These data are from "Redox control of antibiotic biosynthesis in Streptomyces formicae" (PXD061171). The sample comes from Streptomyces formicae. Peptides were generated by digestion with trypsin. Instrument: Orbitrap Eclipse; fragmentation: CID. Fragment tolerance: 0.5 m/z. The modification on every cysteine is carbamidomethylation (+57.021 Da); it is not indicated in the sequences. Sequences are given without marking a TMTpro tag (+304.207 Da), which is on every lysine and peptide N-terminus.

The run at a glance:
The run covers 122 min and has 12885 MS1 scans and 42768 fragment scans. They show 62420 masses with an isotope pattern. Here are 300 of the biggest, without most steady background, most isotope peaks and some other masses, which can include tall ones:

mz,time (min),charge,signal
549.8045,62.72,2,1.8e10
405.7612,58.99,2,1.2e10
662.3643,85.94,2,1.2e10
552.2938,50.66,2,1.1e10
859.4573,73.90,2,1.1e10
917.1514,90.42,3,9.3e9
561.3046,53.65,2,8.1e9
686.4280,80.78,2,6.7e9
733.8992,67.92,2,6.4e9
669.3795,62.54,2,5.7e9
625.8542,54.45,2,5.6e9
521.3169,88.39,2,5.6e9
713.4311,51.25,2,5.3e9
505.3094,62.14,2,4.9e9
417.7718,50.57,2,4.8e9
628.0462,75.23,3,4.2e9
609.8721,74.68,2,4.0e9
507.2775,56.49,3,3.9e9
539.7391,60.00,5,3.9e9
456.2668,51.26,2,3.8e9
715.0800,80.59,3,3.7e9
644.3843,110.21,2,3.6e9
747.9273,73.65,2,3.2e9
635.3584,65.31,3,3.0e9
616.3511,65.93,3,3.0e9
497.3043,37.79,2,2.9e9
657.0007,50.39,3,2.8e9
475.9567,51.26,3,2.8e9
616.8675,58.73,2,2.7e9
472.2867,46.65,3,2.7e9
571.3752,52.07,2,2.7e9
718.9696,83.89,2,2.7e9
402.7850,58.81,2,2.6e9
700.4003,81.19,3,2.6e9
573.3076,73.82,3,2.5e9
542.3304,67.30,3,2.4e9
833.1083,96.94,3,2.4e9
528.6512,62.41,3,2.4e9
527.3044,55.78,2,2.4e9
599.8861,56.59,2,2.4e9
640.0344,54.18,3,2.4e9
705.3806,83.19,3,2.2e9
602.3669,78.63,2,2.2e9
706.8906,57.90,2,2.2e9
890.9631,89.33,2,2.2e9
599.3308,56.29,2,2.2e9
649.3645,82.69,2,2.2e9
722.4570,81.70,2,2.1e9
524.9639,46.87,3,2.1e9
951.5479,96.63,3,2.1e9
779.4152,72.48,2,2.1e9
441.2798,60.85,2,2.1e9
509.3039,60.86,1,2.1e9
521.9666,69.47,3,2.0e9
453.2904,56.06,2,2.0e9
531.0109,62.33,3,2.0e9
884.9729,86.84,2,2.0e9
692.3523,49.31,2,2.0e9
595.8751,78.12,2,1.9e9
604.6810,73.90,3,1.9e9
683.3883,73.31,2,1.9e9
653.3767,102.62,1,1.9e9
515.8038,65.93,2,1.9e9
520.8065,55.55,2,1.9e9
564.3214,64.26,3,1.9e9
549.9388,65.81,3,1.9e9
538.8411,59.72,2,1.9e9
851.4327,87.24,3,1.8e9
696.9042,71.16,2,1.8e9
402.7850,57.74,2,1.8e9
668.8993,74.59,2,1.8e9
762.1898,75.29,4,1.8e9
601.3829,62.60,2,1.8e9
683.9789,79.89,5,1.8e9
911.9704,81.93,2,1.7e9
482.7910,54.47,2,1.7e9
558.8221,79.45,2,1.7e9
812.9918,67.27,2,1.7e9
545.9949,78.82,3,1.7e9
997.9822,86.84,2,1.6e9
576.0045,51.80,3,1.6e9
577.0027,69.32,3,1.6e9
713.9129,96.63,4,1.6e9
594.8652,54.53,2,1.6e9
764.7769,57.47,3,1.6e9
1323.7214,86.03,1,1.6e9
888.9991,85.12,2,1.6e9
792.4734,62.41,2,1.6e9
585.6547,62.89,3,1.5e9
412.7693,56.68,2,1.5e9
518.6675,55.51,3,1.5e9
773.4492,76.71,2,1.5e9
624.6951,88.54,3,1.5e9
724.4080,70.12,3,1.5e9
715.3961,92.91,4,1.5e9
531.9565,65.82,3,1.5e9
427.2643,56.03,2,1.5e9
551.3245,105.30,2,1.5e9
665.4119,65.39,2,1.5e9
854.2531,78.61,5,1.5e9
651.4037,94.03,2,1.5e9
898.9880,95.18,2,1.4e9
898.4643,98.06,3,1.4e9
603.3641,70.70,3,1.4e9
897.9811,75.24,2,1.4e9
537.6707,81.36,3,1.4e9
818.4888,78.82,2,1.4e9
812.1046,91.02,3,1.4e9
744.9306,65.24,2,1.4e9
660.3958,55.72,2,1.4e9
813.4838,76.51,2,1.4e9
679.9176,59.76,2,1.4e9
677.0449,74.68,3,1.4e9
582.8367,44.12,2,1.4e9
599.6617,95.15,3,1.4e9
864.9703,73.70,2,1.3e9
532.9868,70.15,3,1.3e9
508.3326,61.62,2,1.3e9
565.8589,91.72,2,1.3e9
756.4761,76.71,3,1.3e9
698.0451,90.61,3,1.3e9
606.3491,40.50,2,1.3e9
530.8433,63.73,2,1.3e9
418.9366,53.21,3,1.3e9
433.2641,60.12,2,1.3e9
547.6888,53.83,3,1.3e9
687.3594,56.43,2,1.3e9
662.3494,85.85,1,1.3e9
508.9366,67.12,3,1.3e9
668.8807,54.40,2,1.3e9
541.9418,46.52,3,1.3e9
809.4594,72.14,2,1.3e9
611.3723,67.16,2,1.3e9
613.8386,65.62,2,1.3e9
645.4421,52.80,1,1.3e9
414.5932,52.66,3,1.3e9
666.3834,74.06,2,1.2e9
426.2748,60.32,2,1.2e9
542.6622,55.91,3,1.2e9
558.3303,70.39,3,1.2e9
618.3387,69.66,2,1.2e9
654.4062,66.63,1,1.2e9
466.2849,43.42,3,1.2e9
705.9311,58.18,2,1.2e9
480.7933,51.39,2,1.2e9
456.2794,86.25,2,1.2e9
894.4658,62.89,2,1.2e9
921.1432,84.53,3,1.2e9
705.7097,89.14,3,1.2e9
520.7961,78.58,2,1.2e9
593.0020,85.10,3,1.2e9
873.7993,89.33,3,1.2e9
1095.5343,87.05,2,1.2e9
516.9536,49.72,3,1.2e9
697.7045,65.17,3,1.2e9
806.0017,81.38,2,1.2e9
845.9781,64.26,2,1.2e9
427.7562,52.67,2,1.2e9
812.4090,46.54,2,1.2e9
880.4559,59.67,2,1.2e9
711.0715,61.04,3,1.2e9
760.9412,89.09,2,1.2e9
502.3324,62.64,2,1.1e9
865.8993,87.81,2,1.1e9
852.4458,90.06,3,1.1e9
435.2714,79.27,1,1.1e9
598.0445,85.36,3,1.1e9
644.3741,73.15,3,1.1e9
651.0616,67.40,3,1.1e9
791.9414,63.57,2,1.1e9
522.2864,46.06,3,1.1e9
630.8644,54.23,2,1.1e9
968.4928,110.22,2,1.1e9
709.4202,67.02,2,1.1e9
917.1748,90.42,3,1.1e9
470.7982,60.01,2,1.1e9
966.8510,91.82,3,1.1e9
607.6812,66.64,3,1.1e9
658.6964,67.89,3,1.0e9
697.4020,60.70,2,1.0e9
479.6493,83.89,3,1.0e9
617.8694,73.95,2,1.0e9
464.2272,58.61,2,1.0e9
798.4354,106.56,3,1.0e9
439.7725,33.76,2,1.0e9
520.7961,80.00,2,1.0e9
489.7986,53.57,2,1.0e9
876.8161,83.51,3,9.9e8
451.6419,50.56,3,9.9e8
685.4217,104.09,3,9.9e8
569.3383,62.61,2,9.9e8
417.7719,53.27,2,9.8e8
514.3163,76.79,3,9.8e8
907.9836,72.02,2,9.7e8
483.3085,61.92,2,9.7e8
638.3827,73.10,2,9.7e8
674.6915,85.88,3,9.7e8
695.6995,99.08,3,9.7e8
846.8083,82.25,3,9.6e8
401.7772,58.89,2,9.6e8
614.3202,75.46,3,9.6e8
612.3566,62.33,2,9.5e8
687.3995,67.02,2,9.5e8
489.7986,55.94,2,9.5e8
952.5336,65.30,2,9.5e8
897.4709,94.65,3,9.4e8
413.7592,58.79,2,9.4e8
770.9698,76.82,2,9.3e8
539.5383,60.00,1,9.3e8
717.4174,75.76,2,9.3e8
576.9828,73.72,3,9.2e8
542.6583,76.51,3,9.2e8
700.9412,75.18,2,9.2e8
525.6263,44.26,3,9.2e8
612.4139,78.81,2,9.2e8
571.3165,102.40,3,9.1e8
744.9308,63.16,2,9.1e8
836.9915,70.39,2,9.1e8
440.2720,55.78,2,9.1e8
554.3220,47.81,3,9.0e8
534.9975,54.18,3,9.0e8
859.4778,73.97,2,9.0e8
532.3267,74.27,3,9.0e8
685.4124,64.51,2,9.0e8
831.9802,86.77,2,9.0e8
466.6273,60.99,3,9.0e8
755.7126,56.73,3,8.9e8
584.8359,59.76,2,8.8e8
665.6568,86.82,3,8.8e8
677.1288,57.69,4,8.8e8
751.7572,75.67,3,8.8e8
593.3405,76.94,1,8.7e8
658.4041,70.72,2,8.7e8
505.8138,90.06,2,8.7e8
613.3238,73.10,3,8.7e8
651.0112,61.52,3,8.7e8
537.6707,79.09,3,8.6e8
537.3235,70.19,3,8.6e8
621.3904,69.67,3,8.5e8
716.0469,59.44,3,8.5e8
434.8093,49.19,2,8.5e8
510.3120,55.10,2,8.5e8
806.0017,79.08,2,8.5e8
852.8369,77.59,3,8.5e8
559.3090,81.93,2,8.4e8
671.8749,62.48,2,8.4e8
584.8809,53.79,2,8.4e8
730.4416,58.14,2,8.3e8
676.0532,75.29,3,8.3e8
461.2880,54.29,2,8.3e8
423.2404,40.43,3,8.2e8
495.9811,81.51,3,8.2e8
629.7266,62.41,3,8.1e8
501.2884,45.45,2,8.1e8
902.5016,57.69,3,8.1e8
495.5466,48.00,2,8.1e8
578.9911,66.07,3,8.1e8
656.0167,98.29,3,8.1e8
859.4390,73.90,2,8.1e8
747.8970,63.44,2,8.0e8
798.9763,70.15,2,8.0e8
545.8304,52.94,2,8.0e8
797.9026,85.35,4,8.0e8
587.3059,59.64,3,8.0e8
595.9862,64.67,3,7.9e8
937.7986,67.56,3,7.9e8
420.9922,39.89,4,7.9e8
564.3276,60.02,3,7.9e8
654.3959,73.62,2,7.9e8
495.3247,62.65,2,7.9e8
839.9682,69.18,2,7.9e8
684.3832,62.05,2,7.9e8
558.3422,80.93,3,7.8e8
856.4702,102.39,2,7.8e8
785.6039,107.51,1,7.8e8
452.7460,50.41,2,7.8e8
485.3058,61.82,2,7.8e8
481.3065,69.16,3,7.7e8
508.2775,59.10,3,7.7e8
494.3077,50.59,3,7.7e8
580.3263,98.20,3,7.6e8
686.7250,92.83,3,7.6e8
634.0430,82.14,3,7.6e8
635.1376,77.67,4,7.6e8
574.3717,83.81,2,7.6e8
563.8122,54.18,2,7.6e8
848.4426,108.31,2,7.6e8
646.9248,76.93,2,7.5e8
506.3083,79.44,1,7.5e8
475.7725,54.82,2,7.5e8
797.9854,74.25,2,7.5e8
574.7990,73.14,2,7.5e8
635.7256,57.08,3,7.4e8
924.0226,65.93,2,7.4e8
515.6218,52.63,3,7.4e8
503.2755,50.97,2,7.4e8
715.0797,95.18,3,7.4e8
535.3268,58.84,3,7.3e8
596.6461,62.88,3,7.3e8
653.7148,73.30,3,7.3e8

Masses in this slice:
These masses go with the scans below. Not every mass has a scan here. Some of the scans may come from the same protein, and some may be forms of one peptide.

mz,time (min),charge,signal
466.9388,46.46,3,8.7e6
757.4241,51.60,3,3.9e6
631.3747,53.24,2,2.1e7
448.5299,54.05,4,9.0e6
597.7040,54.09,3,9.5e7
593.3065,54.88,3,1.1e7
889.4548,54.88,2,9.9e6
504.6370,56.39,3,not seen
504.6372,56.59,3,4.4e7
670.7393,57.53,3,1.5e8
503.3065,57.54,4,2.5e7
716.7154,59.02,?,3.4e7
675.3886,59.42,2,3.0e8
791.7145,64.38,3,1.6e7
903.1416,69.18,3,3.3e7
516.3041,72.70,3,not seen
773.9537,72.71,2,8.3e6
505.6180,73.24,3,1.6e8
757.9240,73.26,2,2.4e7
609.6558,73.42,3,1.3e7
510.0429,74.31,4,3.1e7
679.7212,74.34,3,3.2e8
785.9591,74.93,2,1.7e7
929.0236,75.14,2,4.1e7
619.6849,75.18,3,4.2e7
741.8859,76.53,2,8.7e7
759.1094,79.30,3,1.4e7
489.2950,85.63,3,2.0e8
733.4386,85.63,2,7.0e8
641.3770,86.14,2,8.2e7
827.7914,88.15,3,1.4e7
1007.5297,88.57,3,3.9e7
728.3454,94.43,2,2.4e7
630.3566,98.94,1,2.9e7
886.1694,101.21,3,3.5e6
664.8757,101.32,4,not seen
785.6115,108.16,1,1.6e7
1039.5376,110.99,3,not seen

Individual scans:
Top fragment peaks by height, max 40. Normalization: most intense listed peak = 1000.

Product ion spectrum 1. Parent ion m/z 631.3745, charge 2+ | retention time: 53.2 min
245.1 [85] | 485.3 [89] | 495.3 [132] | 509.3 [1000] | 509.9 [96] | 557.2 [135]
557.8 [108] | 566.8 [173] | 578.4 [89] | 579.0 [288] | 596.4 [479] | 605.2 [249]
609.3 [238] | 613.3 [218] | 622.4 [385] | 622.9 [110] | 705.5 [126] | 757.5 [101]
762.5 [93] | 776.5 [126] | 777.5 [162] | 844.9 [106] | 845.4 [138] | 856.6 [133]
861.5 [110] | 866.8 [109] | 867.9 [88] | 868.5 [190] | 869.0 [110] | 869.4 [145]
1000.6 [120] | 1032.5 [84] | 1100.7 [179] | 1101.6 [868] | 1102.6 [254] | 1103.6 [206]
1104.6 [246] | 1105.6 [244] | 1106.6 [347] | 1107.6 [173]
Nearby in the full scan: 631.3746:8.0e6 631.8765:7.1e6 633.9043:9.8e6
Top candidate: TVTVGVRPE
How sure: confident, 99%
Competing matches: none found
Protein: Sn-glycerol-3-phosphate ABC transporter ATP-binding protein UgpC (ugpC, A0ABY3WX98)
Assigned peaks:
245.1  y2
509.3  b7++
557.2  y5
578.4  a3
622.4  precursor-H2O++
705.5  b4
757.5  y7
762.5  b5
856.6  y8
861.5  b6
1000.6  b7-NH3

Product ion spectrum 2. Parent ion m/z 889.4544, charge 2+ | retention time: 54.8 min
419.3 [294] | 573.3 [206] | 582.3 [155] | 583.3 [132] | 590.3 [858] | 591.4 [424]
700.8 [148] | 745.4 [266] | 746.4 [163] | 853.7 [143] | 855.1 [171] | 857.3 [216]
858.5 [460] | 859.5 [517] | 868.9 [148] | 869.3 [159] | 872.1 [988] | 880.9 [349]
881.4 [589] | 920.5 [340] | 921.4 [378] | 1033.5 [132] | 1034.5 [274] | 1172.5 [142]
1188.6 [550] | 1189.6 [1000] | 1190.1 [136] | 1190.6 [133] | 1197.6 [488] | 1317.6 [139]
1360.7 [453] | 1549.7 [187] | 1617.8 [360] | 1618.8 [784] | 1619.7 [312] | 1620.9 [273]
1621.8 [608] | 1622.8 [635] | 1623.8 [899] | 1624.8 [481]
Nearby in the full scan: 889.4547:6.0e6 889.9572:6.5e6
Top candidate: NYYLSQDQTVSR
How sure: probable, 90%
Competing matches: none found
Protein: Multimodular transpeptidase-transglycosylase (KY5_5163, A0A291QEN7)
Assigned peaks:
419.3  b1
573.3  y5-NH3
582.3  b2
590.3  y5
591.4  y5 M+1
745.4  b3
746.4  b3 M+1
858.5  b4
880.9  precursor-H2O++
881.4  precursor-NH3++
920.5  y8
1033.5  y9
1188.6  b7

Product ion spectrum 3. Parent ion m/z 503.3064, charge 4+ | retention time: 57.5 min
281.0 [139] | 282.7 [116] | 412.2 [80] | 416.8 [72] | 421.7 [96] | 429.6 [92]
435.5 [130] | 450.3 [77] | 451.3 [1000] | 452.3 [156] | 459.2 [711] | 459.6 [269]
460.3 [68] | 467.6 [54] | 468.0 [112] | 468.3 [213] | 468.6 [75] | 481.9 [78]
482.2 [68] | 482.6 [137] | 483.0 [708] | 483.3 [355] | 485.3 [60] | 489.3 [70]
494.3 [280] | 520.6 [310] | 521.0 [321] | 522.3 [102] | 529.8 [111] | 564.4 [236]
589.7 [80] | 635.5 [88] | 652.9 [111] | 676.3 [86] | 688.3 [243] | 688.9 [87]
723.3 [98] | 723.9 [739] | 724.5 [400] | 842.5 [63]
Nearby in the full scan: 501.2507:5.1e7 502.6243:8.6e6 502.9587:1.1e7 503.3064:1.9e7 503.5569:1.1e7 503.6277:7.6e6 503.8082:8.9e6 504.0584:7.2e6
Top candidate: SKTDTYAAIK
How sure: confident, 99%
Competing matches: none found
Protein: Glucose-6-phosphate 1-dehydrogenase (zwf, A0A291Q587)
Assigned peaks:
282.7  y2++
435.5  y5++
451.3  y1
452.3  y1 M+1
521.0  b4++
564.4  y2
635.5  y3
652.9  b6++
688.3  b7++
723.9  b8++

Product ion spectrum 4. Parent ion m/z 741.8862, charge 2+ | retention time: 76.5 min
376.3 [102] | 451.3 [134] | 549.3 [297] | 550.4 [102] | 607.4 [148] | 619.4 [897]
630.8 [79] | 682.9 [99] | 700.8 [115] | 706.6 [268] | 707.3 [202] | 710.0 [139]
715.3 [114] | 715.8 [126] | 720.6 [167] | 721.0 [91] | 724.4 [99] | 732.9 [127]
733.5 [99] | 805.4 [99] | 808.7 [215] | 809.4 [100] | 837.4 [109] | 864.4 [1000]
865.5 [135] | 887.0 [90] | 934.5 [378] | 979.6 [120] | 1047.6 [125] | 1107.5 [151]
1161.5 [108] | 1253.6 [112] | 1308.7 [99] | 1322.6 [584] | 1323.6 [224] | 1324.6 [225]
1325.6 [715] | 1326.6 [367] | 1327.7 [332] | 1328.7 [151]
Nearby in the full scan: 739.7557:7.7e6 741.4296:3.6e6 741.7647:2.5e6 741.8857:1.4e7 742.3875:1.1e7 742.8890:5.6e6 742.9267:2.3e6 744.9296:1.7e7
Top candidate: AQDWELNFR
How sure: confident, 99%
Competing matches: none found
Protein: Dolichol-phosphate mannosyltransferase in lipid-linked oligosaccharide synthesis cluster (KY5_3210c, A0A291Q9I7)
Assigned peaks:
376.3  b1
549.3  y4
550.4  y4 M+1
619.4  b3
732.9  precursor-H2O++
805.4  b4
864.4  y6
865.5  y6 M+1
934.5  b5
979.6  y7
1047.6  b6
1107.5  y8
1161.5  b7
1308.7  b8

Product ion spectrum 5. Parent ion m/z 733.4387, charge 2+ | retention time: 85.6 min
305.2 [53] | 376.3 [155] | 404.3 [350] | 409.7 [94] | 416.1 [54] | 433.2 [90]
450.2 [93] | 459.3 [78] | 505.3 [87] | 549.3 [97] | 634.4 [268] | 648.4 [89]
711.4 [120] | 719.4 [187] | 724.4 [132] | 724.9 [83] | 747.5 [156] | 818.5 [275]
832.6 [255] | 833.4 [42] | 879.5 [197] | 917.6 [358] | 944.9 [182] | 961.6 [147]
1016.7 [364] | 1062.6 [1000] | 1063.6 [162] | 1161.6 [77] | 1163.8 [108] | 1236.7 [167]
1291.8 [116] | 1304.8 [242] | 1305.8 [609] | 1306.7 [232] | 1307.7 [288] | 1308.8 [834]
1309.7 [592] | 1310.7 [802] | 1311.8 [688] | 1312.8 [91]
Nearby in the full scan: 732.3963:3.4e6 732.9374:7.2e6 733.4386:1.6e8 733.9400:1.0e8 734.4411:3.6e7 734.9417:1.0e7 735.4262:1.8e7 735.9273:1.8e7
Top candidate: VTEIAVVFQR
How sure: confident, 99%
Competing matches: none found
Protein: Glucose-6-phosphate 1-dehydrogenase (zwf, A0A291Q587)
Assigned peaks:
376.3  a1
404.3  b1
433.2  y3-NH3
450.2  y3
459.3  b6++
505.3  b2
549.3  y4
634.4  b3
648.4  y5
719.4  y6
724.4  precursor-H2O++
747.5  b4
818.5  b5
832.6  y7
833.4  y7 M+1
917.6  b6
961.6  y8
1016.7  b7
1062.6  y9
1063.6  y9 M+1
1163.8  b8
1291.8  b9

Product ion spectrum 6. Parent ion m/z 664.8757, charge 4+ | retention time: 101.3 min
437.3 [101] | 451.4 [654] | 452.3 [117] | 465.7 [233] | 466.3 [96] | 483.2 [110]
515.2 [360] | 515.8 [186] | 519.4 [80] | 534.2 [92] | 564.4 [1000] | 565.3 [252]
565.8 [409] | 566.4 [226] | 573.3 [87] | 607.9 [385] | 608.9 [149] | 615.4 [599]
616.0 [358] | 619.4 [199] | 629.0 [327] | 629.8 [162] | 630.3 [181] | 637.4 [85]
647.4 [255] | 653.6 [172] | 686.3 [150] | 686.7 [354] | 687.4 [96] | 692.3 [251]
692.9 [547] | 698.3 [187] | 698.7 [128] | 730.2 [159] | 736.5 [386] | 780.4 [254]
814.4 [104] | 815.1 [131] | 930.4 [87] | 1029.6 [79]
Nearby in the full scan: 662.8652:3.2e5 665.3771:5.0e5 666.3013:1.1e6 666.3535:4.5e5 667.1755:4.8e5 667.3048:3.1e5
Top candidate: VDPADAGVQTTWIAYTVLK
How sure: probable, 90%
Competing matches: none found
Protein: Putative lipoprotein (KY5_3557, A0A291QAS8)
Assigned peaks:
451.4  y1
452.3  y1 M+1
519.4  b2
564.4  y2
565.3  y2 M+1
630.3  b10++
814.4  y11++
930.4  b7
1029.6  b8

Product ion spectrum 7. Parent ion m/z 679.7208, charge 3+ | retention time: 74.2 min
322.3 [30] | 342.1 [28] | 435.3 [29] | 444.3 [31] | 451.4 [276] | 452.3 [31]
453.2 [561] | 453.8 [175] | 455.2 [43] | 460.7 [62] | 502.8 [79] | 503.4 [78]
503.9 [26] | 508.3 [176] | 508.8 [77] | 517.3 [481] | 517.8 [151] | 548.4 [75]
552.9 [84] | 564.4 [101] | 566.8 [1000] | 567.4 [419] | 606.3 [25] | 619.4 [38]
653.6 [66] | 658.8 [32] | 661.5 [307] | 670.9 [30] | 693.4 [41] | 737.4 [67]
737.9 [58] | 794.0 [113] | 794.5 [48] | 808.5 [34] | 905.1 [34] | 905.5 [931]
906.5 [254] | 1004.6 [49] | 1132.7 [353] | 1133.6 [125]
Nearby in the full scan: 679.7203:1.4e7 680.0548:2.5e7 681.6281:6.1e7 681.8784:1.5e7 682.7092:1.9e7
Top candidate: HYVDTLVPDELK
How sure: confident, 99%
Competing matches: none found
Protein: Phosphoenolpyruvate carboxylase (ppc, A0A291Q9V6)
Assigned peaks:
451.4  y1
452.3  y1 M+1
453.2  y5++
460.7  b5++
502.8  y6++
508.3  b6-H2O++
517.3  b6++
564.4  y2
566.8  b7++
606.3  b8-H2O++
693.4  y3
737.4  b10++
794.0  b11++
808.5  y4
905.5  y5
906.5  y5 M+1
1004.6  y6
1132.7  b7
1133.6  b7 M+1

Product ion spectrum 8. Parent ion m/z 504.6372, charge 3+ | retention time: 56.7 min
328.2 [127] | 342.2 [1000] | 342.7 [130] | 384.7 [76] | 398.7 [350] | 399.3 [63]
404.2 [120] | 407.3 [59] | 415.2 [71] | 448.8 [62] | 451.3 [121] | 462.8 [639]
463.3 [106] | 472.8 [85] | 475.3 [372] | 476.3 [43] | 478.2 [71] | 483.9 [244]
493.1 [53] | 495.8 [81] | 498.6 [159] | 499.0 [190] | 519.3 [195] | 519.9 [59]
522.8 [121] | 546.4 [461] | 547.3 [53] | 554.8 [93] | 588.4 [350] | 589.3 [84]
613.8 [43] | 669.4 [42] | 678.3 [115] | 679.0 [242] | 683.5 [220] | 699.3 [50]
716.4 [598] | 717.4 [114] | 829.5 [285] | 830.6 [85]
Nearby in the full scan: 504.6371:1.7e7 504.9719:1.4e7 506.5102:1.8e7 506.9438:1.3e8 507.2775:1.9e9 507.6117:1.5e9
Top candidate: VAAHLQLATQR
How sure: confident, 99%
Competing matches: none found
Protein: Monomeric sarcosine oxidase (soxA, A0A291Q364)
Assigned peaks:
342.2  b4++
398.7  b5++
404.2  y3 or b1
415.2  y7++
462.8  b6++
475.3  y4 or b2
483.9  y8++
499.0  precursor-H2O+++
519.3  y9++ or b7++
546.4  b3
547.3  b3 M+1
554.8  y10++ or b8++
588.4  y5
589.3  y5 M+1
669.4  b10++
683.5  b4
716.4  y6
717.4  y6 M+1
829.5  y7
830.6  y7 M+1

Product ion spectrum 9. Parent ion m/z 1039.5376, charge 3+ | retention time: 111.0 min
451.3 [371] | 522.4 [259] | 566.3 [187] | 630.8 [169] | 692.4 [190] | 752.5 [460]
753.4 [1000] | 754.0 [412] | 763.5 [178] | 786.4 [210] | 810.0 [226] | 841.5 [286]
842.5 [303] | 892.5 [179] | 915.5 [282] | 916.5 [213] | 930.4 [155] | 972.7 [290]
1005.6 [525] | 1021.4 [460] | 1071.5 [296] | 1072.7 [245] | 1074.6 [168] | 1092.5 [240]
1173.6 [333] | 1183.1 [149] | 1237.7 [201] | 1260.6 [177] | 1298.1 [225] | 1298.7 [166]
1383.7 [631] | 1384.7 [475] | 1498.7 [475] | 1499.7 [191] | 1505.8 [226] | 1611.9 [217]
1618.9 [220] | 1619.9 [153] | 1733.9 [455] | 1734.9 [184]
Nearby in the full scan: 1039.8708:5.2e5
Top candidate: TEEVELSWNILDPIEEYWDK
How sure: confident, 99%
Competing matches: none found
Protein: Glucose-6-phosphate 1-dehydrogenase (zwf, A0A291Q587)
Assigned peaks:
451.3  y1
566.3  y2
692.4  y8++
752.5  y3
753.4  b10++
763.5  b4
810.0  b11++
892.5  b5
915.5  y4
972.7  b14++
1005.6  b6
1074.6  b7-H2O
1092.5  b7
1173.6  y6
1183.1  b17++
1260.6  b8-H2O
1383.7  y8
1384.7  y8 M+1
1498.7  y9
1499.7  y9 M+1
1505.8  b10
1611.9  y10
1618.9  b11
1619.9  b11 M+1
1733.9  b12
1734.9  b12 M+1

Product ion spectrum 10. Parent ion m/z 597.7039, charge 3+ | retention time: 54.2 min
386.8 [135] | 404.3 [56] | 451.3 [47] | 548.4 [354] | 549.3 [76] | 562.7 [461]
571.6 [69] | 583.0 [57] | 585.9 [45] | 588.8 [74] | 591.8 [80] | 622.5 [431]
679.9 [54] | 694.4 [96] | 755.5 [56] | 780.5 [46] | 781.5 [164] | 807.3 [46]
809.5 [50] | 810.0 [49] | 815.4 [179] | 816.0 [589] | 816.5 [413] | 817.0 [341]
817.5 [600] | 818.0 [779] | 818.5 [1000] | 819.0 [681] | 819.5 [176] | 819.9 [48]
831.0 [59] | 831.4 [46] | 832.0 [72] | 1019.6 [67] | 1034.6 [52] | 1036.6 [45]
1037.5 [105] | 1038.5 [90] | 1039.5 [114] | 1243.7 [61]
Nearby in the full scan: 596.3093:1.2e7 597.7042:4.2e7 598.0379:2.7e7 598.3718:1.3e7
Top candidate: VIVRPSGTEPK
How sure: confident, 99%
Competing matches: none found
Protein: Phosphomannomutase (KY5_5049c, A0A291QEX6)
Assigned peaks:
386.8  b4++ or y8-H2O+++
404.3  b1
451.3  y1
548.4  y2
549.3  y2 M+1
591.8  precursor-H2O+++
622.5  b9++
694.4  y10++
755.5  b4-NH3
1019.6  y7
1243.7  b9

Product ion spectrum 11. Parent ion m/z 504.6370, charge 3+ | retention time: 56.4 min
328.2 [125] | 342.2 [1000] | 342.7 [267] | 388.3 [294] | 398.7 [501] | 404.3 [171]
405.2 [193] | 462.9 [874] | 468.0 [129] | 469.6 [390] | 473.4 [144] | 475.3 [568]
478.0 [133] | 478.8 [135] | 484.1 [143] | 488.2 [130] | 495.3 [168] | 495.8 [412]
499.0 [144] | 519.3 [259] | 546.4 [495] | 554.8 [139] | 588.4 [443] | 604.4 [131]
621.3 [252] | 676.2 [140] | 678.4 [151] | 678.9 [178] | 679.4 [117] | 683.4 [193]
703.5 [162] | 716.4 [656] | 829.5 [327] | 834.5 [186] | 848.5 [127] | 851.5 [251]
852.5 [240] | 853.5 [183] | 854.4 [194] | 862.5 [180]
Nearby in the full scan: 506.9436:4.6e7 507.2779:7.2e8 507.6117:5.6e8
Same precursor as scan 8 and at about the same time. Recurring here: that scan's b4, b4++, b5++, b6++, y5, y6, y7 and y8++.
Top candidate: VAAHLQLATQR
How sure: confident, 99%
Competing matches: none found
Protein: Monomeric sarcosine oxidase (soxA, A0A291Q364)
Assigned peaks:
342.2  b4++
398.7  b5++
404.3  y3 or b1
462.9  b6++
475.3  y4 or b2
484.1  y8++
499.0  precursor-H2O+++
519.3  y9++ or b7++
546.4  b3
554.8  y10++ or b8++
588.4  y5
683.4  b4
716.4  y6
829.5  y7

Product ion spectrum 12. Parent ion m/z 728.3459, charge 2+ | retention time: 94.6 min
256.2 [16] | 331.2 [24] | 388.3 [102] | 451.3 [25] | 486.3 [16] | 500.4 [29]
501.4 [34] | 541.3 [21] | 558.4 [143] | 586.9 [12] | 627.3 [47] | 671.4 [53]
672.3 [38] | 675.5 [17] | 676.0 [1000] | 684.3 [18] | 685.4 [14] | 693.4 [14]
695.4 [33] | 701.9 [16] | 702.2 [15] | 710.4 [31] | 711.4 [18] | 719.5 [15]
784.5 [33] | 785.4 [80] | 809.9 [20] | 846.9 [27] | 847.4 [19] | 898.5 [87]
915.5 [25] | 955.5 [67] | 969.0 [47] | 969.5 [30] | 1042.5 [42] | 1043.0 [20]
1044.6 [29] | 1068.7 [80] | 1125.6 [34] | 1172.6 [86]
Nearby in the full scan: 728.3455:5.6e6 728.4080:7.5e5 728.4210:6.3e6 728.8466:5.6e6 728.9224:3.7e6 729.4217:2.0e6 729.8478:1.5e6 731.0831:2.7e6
Top candidate: unidentified

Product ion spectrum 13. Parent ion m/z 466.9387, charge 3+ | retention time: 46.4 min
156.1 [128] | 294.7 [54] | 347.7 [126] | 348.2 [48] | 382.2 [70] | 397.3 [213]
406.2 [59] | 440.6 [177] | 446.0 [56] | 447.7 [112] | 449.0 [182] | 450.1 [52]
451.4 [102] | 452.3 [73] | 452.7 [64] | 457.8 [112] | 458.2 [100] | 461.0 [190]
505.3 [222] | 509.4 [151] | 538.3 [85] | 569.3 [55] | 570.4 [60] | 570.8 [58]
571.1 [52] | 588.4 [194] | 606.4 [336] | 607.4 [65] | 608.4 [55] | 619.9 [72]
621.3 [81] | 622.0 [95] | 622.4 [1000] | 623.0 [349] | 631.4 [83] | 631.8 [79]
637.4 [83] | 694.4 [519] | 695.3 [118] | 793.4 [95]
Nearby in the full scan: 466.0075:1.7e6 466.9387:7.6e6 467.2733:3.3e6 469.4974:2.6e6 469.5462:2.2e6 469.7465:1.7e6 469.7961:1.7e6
Compared with scan 1, this peptide measures about 137.06 Da heavier. The peaks in common include that scan's b7++. Moved by the same mass: that scan's y2 to 382.2 (y3 here), y5 to 694.4 (y6 here).
Top candidate: TVTVGVRPEH
How sure: confident, 99%
Competing matches: none found
Protein: Sn-glycerol-3-phosphate ABC transporter ATP-binding protein UgpC (ugpC, A0ABY3WX98)
Assigned peaks:
156.1  y1
347.7  y6++
382.2  y3
397.3  y7++
406.2  b1
447.7  y8++
461.0  precursor-H2O+++
505.3  b2
509.4  b7++
538.3  y4
588.4  b3-H2O
606.4  b3
607.4  b3 M+1
622.4  b9++
637.4  y5
694.4  y6
695.3  y6 M+1
793.4  y7

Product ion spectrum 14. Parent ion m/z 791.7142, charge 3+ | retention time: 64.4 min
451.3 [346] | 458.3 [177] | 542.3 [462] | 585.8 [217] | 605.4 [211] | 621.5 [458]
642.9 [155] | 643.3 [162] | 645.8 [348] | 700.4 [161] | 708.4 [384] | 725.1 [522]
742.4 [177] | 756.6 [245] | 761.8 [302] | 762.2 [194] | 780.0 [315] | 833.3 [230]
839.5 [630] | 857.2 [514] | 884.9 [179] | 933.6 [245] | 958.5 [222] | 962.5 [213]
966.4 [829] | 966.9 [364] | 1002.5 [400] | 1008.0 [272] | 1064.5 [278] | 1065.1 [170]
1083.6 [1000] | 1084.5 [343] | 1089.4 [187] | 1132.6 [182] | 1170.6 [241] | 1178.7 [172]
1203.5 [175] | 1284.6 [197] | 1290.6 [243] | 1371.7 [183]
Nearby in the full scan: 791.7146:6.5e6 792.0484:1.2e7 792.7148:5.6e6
Top candidate: AATCMYSNSPDEHFVIAR
How sure: confident, 99%
Competing matches: none found
Protein: Monomeric sarcosine oxidase (soxA, A0A291Q364)
Assigned peaks:
458.3  y4
542.3  y9++
585.8  y10++
605.4  y5
642.9  y11++
645.8  b9++
708.4  b4
742.4  y6
833.3  y14++
839.5  b5
884.9  b13++
958.5  b14++
1002.5  b6
1008.0  b15++
1064.5  b16++
1083.6  y9
1084.5  y9 M+1
1089.4  b7
1170.6  y10
1203.5  b8
1284.6  y11
1290.6  b9
1371.7  y12

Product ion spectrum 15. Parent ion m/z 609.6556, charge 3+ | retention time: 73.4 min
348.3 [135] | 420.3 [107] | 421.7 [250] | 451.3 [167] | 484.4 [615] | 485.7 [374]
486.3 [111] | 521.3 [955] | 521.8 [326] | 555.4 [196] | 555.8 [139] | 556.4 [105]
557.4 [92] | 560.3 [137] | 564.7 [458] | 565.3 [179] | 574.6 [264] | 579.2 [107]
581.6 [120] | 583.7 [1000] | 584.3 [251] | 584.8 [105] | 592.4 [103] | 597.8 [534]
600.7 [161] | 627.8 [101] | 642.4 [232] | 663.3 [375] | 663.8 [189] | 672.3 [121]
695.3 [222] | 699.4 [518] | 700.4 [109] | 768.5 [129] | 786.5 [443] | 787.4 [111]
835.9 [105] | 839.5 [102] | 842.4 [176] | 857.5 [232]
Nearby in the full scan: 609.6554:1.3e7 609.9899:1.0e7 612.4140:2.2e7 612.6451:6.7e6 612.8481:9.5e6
Top candidate: M[+15.9949]WGFQASGSAPIVR
How sure: confident, 98%
Competing matches: none found
Protein: Threonine synthase (KY5_5473, A0A291QFK9)
Assigned peaks:
484.4  y4
555.4  y5
555.8  b7-H2O++
564.7  b7++
584.3  b8-H2O++
627.8  b9-H2O++
642.4  y6
663.3  b10-H2O++
672.3  b10++
695.3  b3
699.4  y7
700.4  y7 M+1
768.5  b12-H2O++ or y8-H2O
786.5  y8
787.4  y8 M+1
842.4  b4
857.5  y9

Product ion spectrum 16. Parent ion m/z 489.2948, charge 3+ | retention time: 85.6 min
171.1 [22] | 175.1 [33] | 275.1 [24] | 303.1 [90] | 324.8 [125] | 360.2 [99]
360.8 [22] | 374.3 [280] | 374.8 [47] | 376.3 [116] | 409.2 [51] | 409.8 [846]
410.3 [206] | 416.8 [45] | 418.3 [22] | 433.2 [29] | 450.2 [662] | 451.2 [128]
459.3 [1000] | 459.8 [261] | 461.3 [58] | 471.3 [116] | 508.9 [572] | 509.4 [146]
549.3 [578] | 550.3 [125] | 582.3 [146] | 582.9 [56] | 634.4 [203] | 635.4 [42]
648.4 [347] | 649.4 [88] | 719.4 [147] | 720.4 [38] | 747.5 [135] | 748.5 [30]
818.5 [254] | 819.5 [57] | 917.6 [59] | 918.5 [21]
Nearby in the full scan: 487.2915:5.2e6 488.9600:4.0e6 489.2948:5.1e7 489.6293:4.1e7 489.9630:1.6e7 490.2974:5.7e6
The same neutral mass as scan 5, in a different charge state and at about the same time. Recurring here: that scan's b4, b5, b6, b6++, y3, y4, y5 and y6.
Top candidate: VTEIAVVFQR
How sure: confident, 99%
Competing matches: none found
Protein: Glucose-6-phosphate 1-dehydrogenase (zwf, A0A291Q587)
Assigned peaks:
175.1  y1
275.1  y4++
303.1  y2
324.8  y5++
360.2  y6++
374.3  b4++
376.3  a1
409.8  b5++
416.8  y7++
433.2  y3-NH3
450.2  y3
451.2  y3 M+1
459.3  b6++
508.9  b7++
549.3  y4
550.3  y4 M+1
582.3  b8++
634.4  b3
635.4  b3 M+1
648.4  y5
649.4  y5 M+1
719.4  y6
720.4  y6 M+1
747.5  b4
748.5  b4 M+1
818.5  b5
819.5  b5 M+1
917.6  b6
918.5  b6 M+1

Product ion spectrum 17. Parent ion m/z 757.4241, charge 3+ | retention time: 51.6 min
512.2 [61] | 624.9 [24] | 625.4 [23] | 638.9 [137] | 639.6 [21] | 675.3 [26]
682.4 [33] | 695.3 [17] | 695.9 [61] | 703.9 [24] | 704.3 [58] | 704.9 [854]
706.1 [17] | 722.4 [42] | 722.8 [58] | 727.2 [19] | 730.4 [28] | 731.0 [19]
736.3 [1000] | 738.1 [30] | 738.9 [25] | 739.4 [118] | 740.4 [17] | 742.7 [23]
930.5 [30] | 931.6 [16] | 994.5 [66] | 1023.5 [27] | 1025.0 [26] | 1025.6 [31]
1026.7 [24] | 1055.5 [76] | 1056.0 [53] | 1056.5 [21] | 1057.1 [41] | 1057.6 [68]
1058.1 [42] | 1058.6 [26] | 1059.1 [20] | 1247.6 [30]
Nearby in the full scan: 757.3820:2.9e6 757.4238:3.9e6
Top candidate: ATNKPGVPAM[+15.9949]AQAYAR
How sure: probable, 90%
Competing matches: none found
Protein: Putative lipoprotein (KY5_3557, A0A291QAS8)
Assigned peaks:
638.9  b7++
994.5  y9
1023.5  b4
1247.6  y12

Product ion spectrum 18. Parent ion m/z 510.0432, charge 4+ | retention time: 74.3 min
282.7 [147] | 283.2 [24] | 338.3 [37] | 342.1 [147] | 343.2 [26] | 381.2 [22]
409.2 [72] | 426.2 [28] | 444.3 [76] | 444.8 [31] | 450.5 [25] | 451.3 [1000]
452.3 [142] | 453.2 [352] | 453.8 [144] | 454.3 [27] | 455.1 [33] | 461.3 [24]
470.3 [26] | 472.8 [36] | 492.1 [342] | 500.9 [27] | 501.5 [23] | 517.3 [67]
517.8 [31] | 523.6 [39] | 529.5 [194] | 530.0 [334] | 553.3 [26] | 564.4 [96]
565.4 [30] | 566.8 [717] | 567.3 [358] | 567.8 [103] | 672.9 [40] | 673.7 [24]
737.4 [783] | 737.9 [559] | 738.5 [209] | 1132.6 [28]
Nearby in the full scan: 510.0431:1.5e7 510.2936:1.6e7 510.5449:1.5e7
Same neutral mass as scan 7, in a different charge state and at about the same time. Recurring here: that scan's b6++, b7, b7++, b10++, y1, y2 and y5++.
Top candidate: HYVDTLVPDELK
How sure: probable, 90%
Competing matches: none found
Protein: Phosphoenolpyruvate carboxylase (ppc, A0A291Q9V6)
Assigned peaks:
282.7  y2++
451.3  y1
452.3  y1 M+1
453.2  y5++
517.3  b6++
564.4  y2
565.4  y2 M+1
566.8  b7++
672.9  b9++
737.4  b10++
1132.6  b7

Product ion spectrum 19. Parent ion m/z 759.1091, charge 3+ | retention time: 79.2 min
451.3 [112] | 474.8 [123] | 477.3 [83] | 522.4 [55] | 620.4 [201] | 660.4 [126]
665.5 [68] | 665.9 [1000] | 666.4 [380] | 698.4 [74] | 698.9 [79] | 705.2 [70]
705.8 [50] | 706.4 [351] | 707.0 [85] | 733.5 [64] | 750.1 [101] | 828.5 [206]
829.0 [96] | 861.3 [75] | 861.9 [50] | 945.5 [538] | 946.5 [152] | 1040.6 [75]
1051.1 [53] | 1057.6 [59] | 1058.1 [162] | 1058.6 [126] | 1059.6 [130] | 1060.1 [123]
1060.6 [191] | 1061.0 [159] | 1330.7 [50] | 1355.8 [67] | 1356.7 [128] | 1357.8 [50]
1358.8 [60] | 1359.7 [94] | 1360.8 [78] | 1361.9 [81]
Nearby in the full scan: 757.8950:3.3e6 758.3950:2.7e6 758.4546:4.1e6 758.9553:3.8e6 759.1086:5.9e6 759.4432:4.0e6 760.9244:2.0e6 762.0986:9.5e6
Top candidate: TVDLPDPIGDEVIKR
How sure: probable, 90%
Competing matches: none found
Protein: Multimodular transpeptidase-transglycosylase (KY5_5163, A0A291QEN7)
Assigned peaks:
474.8  y5++
477.3  a2
620.4  b3
665.9  y9++
733.5  b4
828.5  y12++
945.5  b6
946.5  b6 M+1
1051.1  b14++
1330.7  y9

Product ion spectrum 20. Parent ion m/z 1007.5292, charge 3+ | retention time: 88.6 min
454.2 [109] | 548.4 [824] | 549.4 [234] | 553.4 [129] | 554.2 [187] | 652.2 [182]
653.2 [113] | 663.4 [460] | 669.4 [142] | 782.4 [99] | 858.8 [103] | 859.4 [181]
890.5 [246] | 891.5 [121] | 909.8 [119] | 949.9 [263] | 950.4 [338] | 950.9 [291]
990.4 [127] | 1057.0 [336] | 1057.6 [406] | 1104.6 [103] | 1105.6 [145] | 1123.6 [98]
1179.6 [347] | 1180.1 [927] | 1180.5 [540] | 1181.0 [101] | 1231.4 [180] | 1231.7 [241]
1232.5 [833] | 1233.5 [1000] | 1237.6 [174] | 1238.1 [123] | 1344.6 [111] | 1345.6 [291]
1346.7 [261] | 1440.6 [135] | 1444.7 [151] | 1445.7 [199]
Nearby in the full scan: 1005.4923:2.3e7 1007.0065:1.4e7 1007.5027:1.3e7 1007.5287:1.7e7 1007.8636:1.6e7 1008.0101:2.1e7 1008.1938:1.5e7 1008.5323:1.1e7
Top candidate: NSGLSEAEFEAGGYTVTLNIDPK
How sure: probable, 90%
Competing matches: none found
Protein: Multimodular transpeptidase-transglycosylase (KY5_5163, A0A291QEN7)
Assigned peaks:
548.4  y2
549.4  y2 M+1
663.4  y3
858.8  b14++
890.5  y5
909.8  b15++
949.9  b16-H2O++
1057.0  b18-H2O++
1104.6  y7
1180.1  b20++

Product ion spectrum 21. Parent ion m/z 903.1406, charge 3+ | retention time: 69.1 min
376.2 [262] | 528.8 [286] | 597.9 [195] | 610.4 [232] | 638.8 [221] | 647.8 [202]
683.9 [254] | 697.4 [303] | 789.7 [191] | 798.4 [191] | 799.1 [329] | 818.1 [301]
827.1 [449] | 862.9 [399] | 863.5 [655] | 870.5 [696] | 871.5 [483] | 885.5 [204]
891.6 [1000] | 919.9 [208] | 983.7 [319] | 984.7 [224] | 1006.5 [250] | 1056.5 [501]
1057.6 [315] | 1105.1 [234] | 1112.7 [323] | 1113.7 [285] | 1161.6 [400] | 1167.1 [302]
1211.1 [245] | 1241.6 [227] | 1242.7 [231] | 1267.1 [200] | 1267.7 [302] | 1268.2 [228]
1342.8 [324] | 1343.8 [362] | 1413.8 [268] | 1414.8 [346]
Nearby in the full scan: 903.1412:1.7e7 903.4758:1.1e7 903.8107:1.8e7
Top candidate: APHSPFDHTATEELGQNAIVIR
How sure: confident, 99%
Competing matches: none found
Protein: Glucose-6-phosphate 1-dehydrogenase (zwf, A0A291Q587)
Assigned peaks:
376.2  b1
528.8  b7++
610.4  b3
638.8  y17+++ or b9-H2O++
647.8  b9++
697.4  b4
798.4  b12++
862.9  b13++
870.5  y8
871.5  y8 M+1
919.9  b14++
983.7  y9
984.7  y9 M+1
1006.5  y18++
1056.5  b7
1057.6  b7 M+1
1112.7  y10
1113.7  y10 M+1
1167.1  y21++
1241.6  y11
1267.7  b21++
1342.8  y12
1413.8  y13

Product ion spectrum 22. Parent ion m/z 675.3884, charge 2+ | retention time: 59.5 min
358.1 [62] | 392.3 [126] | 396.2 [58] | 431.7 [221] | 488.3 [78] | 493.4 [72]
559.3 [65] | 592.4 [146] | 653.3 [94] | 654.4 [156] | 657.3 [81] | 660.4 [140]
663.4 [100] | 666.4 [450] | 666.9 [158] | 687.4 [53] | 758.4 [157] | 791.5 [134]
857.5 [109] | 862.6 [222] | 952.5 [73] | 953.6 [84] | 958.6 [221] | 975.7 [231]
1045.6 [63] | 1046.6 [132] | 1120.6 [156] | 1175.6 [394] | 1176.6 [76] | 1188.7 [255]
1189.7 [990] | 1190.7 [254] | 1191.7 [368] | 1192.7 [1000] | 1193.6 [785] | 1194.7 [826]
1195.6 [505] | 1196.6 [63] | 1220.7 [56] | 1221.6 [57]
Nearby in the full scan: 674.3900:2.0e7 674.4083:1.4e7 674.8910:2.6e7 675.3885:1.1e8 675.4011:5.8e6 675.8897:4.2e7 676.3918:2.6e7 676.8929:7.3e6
Top candidate: STVAQALAER
How sure: confident, 99%
Competing matches: none found
Protein: Phosphotransferase (KY5_3096c, A0A291Q9K6)
Assigned peaks:
358.1  y3-NH3
392.3  b1
488.3  y4
493.4  b2
559.3  y5
592.4  b3
663.4  b4
666.4  precursor-H2O++
687.4  y6
758.4  y7
791.5  b5
857.5  y8
862.6  b6
958.6  y9
975.7  b7
1046.6  b8
1175.6  b9
1176.6  b9 M+1

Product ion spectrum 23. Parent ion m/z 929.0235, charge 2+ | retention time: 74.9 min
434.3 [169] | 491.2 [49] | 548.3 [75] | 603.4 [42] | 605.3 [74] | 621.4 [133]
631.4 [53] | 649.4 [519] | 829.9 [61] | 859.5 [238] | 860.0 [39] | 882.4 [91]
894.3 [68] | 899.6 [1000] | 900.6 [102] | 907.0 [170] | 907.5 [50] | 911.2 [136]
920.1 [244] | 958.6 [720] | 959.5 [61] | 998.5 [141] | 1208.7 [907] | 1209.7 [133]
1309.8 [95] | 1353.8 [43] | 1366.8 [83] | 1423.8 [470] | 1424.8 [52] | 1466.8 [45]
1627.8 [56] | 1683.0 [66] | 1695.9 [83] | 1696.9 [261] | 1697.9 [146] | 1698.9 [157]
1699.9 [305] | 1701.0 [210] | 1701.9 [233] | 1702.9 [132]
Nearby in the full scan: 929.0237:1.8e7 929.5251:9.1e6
Top candidate: EGGTPLVPAQVLSER
How sure: confident, 99%
Competing matches: none found
Protein: Threonine synthase (KY5_5473, A0A291QFK9)
Assigned peaks:
434.3  b1
491.2  b2
548.3  b3
603.4  y5
605.3  y11++
621.4  a4
631.4  b4-H2O
649.4  b4
859.5  b6
882.4  y8-NH3
899.6  y8
900.6  y8 M+1
920.1  precursor-H2O++
958.6  b7
959.5  b7 M+1
998.5  y9
1208.7  y11
1209.7  y11 M+1
1309.8  y12
1353.8  b11
1366.8  y13
1423.8  y14
1424.8  y14 M+1
1466.8  b12
1683.0  b14

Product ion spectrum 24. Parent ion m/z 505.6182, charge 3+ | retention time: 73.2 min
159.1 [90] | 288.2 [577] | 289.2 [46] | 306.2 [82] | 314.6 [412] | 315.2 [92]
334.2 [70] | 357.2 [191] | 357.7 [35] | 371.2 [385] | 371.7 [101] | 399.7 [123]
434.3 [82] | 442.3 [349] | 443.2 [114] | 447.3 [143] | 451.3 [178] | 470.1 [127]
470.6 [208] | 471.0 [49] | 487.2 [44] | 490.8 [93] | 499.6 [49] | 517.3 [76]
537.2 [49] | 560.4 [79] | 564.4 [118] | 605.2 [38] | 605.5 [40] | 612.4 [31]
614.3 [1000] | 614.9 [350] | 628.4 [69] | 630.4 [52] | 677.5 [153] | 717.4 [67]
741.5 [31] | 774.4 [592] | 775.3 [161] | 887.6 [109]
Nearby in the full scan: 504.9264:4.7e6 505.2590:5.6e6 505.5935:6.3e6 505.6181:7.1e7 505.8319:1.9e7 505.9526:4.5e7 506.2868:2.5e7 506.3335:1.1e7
Top candidate: HWLGSLNDLR
How sure: confident, 99%
Competing matches: none found
Protein: Uncharacterized protein (KY5_3055c, A0A291Q9C2)
Assigned peaks:
159.1  imm(W)
288.2  y2
314.6  b2++
371.2  b3++
399.7  b4++
434.3  b5-H2O++
442.3  b1
490.8  b6-H2O++
517.3  y4
537.2  y9++
605.5  b8-H2O++
612.4  y5-H2O
614.3  b8++
628.4  b2
630.4  y5
717.4  y6
741.5  b3
774.4  y7
775.3  y7 M+1
887.6  y8

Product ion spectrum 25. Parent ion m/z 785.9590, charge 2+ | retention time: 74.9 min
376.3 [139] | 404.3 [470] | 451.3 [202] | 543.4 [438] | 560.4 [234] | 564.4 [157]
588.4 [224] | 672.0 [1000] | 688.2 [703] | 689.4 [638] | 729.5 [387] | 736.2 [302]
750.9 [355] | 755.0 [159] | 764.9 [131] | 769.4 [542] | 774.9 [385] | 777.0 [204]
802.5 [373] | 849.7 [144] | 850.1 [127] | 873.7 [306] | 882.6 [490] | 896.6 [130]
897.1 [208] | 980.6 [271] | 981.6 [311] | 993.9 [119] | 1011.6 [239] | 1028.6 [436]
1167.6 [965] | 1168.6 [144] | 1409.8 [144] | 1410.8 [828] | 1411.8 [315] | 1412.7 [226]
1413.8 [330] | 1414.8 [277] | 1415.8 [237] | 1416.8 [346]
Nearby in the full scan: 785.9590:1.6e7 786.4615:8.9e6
Top candidate: VGVELPEGTRPL
How sure: confident, 99%
Competing matches: none found
Protein: Phosphoenolpyruvate carboxylase (ppc, A0A291Q9V6)
Assigned peaks:
376.3  a1 or y7-H2O++
404.3  b1
543.4  y5
560.4  b3
672.0  b10++
769.4  y7
777.0  precursor-H2O++
802.5  b5
882.6  y8
1011.6  y9
1028.6  b7
1167.6  y11

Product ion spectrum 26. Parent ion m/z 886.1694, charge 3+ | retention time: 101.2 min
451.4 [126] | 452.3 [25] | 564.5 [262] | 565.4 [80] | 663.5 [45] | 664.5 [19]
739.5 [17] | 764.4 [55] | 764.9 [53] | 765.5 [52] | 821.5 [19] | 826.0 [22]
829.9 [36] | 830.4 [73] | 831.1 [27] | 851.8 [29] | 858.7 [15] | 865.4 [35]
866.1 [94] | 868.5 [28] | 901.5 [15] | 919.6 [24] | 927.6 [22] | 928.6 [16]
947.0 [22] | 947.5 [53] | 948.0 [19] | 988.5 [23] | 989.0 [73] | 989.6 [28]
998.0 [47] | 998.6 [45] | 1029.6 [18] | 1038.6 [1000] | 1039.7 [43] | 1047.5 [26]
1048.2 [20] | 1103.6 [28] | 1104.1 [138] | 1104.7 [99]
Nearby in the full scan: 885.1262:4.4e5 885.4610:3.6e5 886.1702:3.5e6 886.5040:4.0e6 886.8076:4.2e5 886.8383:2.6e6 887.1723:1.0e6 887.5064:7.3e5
The same neutral mass as scan 6, at another charge and at about the same time. The peaks in common include that scan's b8, y1 and y2.
Top candidate: VDPADAGVQTTWIAYTVLK
How sure: probable, 90%
Competing matches: none found
Protein: Putative lipoprotein (KY5_3557, A0A291QAS8)
Assigned peaks:
451.4  y1
452.3  y1 M+1
564.5  y2
565.4  y2 M+1
663.5  y3
664.5  y3 M+1
927.6  y5
928.6  y5 M+1
998.6  y6
1029.6  b8
1104.1  b18++

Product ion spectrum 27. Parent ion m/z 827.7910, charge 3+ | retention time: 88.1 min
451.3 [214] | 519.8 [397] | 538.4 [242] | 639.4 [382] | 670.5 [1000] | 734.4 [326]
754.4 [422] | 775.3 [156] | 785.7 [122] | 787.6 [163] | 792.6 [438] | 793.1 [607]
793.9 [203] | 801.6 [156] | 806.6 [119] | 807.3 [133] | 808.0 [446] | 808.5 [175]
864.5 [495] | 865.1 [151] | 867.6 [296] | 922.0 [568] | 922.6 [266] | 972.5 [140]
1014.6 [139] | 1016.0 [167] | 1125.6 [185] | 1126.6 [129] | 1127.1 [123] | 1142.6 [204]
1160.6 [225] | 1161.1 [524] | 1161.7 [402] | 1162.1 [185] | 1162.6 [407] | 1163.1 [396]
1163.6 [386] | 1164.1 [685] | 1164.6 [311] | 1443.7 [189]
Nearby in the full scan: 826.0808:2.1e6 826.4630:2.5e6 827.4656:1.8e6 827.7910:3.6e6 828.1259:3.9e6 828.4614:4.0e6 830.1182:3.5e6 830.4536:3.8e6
Top candidate: WKDWDQFIDTSK
How sure: confident, 99%
Competing matches: none found
Protein: N-Acetyl-D-glucosamine ABC transport system, sugar-binding protein (KY5_5558c, A0A291QGC8)
Assigned peaks:
451.3  y1
519.8  b3++
538.4  y2
639.4  y3
670.5  b5++
734.4  b6++
754.4  y4
808.0  b7++
864.5  b8++
867.6  y5
922.0  b9++
972.5  b10++
1014.6  y6
1016.0  b11++
1125.6  y7-NH3
1126.6  y7-NH3 M+1
1142.6  y7
1443.7  y9

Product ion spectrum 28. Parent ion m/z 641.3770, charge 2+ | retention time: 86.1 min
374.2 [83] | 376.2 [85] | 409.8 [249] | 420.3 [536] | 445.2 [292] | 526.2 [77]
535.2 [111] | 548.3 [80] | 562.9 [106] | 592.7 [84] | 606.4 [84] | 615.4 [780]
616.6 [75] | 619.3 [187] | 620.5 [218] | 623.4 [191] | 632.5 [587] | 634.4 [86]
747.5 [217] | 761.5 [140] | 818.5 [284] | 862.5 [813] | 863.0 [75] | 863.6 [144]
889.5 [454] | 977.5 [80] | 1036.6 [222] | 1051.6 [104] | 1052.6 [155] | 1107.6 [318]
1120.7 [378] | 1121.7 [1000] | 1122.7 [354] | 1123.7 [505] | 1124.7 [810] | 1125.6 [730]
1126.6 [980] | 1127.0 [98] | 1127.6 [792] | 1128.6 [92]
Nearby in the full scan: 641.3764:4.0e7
Top candidate: DTLLAAFAR
How sure: confident, 99%
Competing matches: none found
Protein: Phosphomannomutase (KY5_5049c, A0A291QEX6)
Assigned peaks:
376.2  y3-NH3
420.3  b1
535.2  y5
606.4  a3
632.5  precursor-H2O++
634.4  b3
747.5  b4
761.5  y7
818.5  b5
862.5  y8
889.5  b6
1036.6  b7
1107.6  b8

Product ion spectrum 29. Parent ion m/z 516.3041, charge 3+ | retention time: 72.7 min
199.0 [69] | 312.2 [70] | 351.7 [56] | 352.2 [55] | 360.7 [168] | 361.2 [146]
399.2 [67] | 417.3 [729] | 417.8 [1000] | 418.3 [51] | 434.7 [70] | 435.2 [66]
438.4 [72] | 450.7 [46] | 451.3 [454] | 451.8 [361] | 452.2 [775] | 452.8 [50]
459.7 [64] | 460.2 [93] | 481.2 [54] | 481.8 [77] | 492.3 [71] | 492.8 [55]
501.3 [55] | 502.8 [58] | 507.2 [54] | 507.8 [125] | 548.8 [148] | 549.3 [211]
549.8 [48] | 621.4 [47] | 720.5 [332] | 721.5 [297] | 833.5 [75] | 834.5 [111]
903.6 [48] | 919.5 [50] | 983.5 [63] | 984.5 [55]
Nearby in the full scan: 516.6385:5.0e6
Top candidate: DTYLADIK
How sure: likely, 65%
Competing matches: none found
Protein: N-Acetyl-D-glucosamine ABC transport system, sugar-binding protein (KY5_5558c, A0A291QGC8), if the peptide is right
Assigned peaks:
399.2  b4++
451.3  y1
492.3  b6++
548.8  b7++
983.5  b6

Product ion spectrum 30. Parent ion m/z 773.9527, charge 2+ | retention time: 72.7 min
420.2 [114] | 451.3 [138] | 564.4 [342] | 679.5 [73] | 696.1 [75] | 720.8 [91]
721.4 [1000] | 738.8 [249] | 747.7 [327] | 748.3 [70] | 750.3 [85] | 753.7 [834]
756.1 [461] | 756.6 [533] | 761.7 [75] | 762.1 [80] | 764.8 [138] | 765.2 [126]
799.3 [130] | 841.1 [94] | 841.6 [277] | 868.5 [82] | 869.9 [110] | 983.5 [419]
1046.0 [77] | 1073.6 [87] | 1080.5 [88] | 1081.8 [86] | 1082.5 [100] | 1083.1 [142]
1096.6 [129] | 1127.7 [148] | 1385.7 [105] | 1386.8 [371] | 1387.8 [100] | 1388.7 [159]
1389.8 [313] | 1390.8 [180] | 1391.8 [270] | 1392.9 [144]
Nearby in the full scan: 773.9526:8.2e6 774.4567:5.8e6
Top candidate: DTYLADIK
How sure: confident, 99%
Competing matches: none found
Protein: N-Acetyl-D-glucosamine ABC transport system, sugar-binding protein (KY5_5558c, A0A291QGC8)
Assigned peaks:
420.2  b1
451.3  y1
564.4  y2
679.5  y3
764.8  precursor-H2O++
868.5  b5
983.5  b6
1096.6  b7
1127.7  y7

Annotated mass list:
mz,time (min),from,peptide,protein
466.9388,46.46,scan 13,TVTVGVRPEH,ugpC
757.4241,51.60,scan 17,ATNKPGVPAM[+15.9949]AQAYAR,Putative lipoprotein (A0A291QAS8)
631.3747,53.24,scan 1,TVTVGVRPE,ugpC
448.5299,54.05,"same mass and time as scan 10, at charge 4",VIVRPSGTEPK,Phosphomannomutase (A0A291QEX6)
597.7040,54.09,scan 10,VIVRPSGTEPK,Phosphomannomutase (A0A291QEX6)
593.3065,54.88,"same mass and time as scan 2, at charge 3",NYYLSQDQTVSR,Multimodular transpeptidase-transglycosylase (A0A291QEN7)
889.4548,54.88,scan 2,NYYLSQDQTVSR,Multimodular transpeptidase-transglycosylase (A0A291QEN7)
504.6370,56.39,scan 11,VAAHLQLATQR,soxA
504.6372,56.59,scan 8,VAAHLQLATQR,soxA
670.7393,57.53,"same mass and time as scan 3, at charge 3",SKTDTYAAIK,zwf
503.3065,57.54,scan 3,SKTDTYAAIK,zwf
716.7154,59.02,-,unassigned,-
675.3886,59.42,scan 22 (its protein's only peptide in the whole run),STVAQALAER,Phosphotransferase (A0A291Q9K6) (rests on one peptide)
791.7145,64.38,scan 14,AATCMYSNSPDEHFVIAR,soxA
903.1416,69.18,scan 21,APHSPFDHTATEELGQNAIVIR,zwf
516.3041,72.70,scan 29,DTYLADIK (uncertain),"N-Acetyl-D-glucosamine ABC transport system, sugar-binding protein (A0A291QGC8), if the peptide is right"
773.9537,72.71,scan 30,DTYLADIK,"N-Acetyl-D-glucosamine ABC transport system, sugar-binding protein (A0A291QGC8)"
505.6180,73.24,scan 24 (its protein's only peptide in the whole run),HWLGSLNDLR,Uncharacterized protein (A0A291Q9C2) (rests on one peptide)
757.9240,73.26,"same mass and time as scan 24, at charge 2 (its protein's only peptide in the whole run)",HWLGSLNDLR,Uncharacterized protein (A0A291Q9C2) (rests on one peptide)
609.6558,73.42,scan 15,M[+15.9949]WGFQASGSAPIVR,Threonine synthase (A0A291QFK9)
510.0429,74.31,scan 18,HYVDTLVPDELK,ppc
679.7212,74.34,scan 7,HYVDTLVPDELK,ppc
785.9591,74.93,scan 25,VGVELPEGTRPL,ppc
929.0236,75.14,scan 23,EGGTPLVPAQVLSER,Threonine synthase (A0A291QFK9)
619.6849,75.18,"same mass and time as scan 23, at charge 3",EGGTPLVPAQVLSER,Threonine synthase (A0A291QFK9)
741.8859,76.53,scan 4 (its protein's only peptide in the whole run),AQDWELNFR,Dolichol-phosphate mannosyltransferase in lipid-linked oligosaccharide synthesis cluster (A0A291Q9I7) (rests on one peptide)
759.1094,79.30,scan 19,TVDLPDPIGDEVIKR,Multimodular transpeptidase-transglycosylase (A0A291QEN7)
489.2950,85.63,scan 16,VTEIAVVFQR,zwf
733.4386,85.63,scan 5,VTEIAVVFQR,zwf
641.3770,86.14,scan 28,DTLLAAFAR,Phosphomannomutase (A0A291QEX6)
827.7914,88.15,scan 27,WKDWDQFIDTSK,"N-Acetyl-D-glucosamine ABC transport system, sugar-binding protein (A0A291QGC8)"
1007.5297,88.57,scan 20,NSGLSEAEFEAGGYTVTLNIDPK,Multimodular transpeptidase-transglycosylase (A0A291QEN7)
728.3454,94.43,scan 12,unassigned,-
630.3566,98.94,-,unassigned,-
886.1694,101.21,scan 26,VDPADAGVQTTWIAYTVLK,Putative lipoprotein (A0A291QAS8)
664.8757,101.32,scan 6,VDPADAGVQTTWIAYTVLK,Putative lipoprotein (A0A291QAS8)
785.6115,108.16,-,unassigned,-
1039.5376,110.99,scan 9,TEEVELSWNILDPIEEYWDK,zwf

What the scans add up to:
- Scans 1 and 13: 2 peptides of Sn-glycerol-3-phosphate ABC transporter ATP-binding protein UgpC (ugpC, A0ABY3WX98). These scans cover residues 277-286 of its 378 residues.
- Scans 2, 19 and 20: 3 peptides of Multimodular transpeptidase-transglycosylase (KY5_5163, A0A291QEN7). These scans cover residues 155-166, 306-328 and 539-553 of its 746 residues.
- Scans 3, 5, 9, 16 and 21: 4 peptides of Glucose-6-phosphate 1-dehydrogenase (zwf, A0A291Q587). These scans cover residues 293-302, 327-358 and 419-438 of its 469 residues.
- Scans 6, 17 and 26: 2 peptides of Putative lipoprotein (KY5_3557, A0A291QAS8). These scans cover residues 10-25 and 272-290 of its 374 residues.
- Scans 7, 18 and 25: 2 peptides of Phosphoenolpyruvate carboxylase (ppc, A0A291Q9V6). These scans cover residues 232-243 and 815-826 of its 917 residues.
- Scans 8, 11 and 14: 2 peptides of Monomeric sarcosine oxidase (soxA, A0A291Q364). These scans cover residues 153-163 and 312-329 of its 389 residues.
- Scans 10 and 28: 2 peptides of Phosphomannomutase (KY5_5049c, A0A291QEX6). These scans cover residues 236-244 and 496-506 of its 547 residues.
- Scans 15 and 23: 2 peptides of Threonine synthase (KY5_5473, A0A291QFK9). These scans cover residues 29-43 and 215-228 of its 352 residues.
- Scans 27 and 30: 2 peptides of N-Acetyl-D-glucosamine ABC transport system, sugar-binding protein (KY5_5558c, A0A291QGC8). These scans cover residues 51-58 and 126-137 of its 453 residues. Scan 29 may belong here too.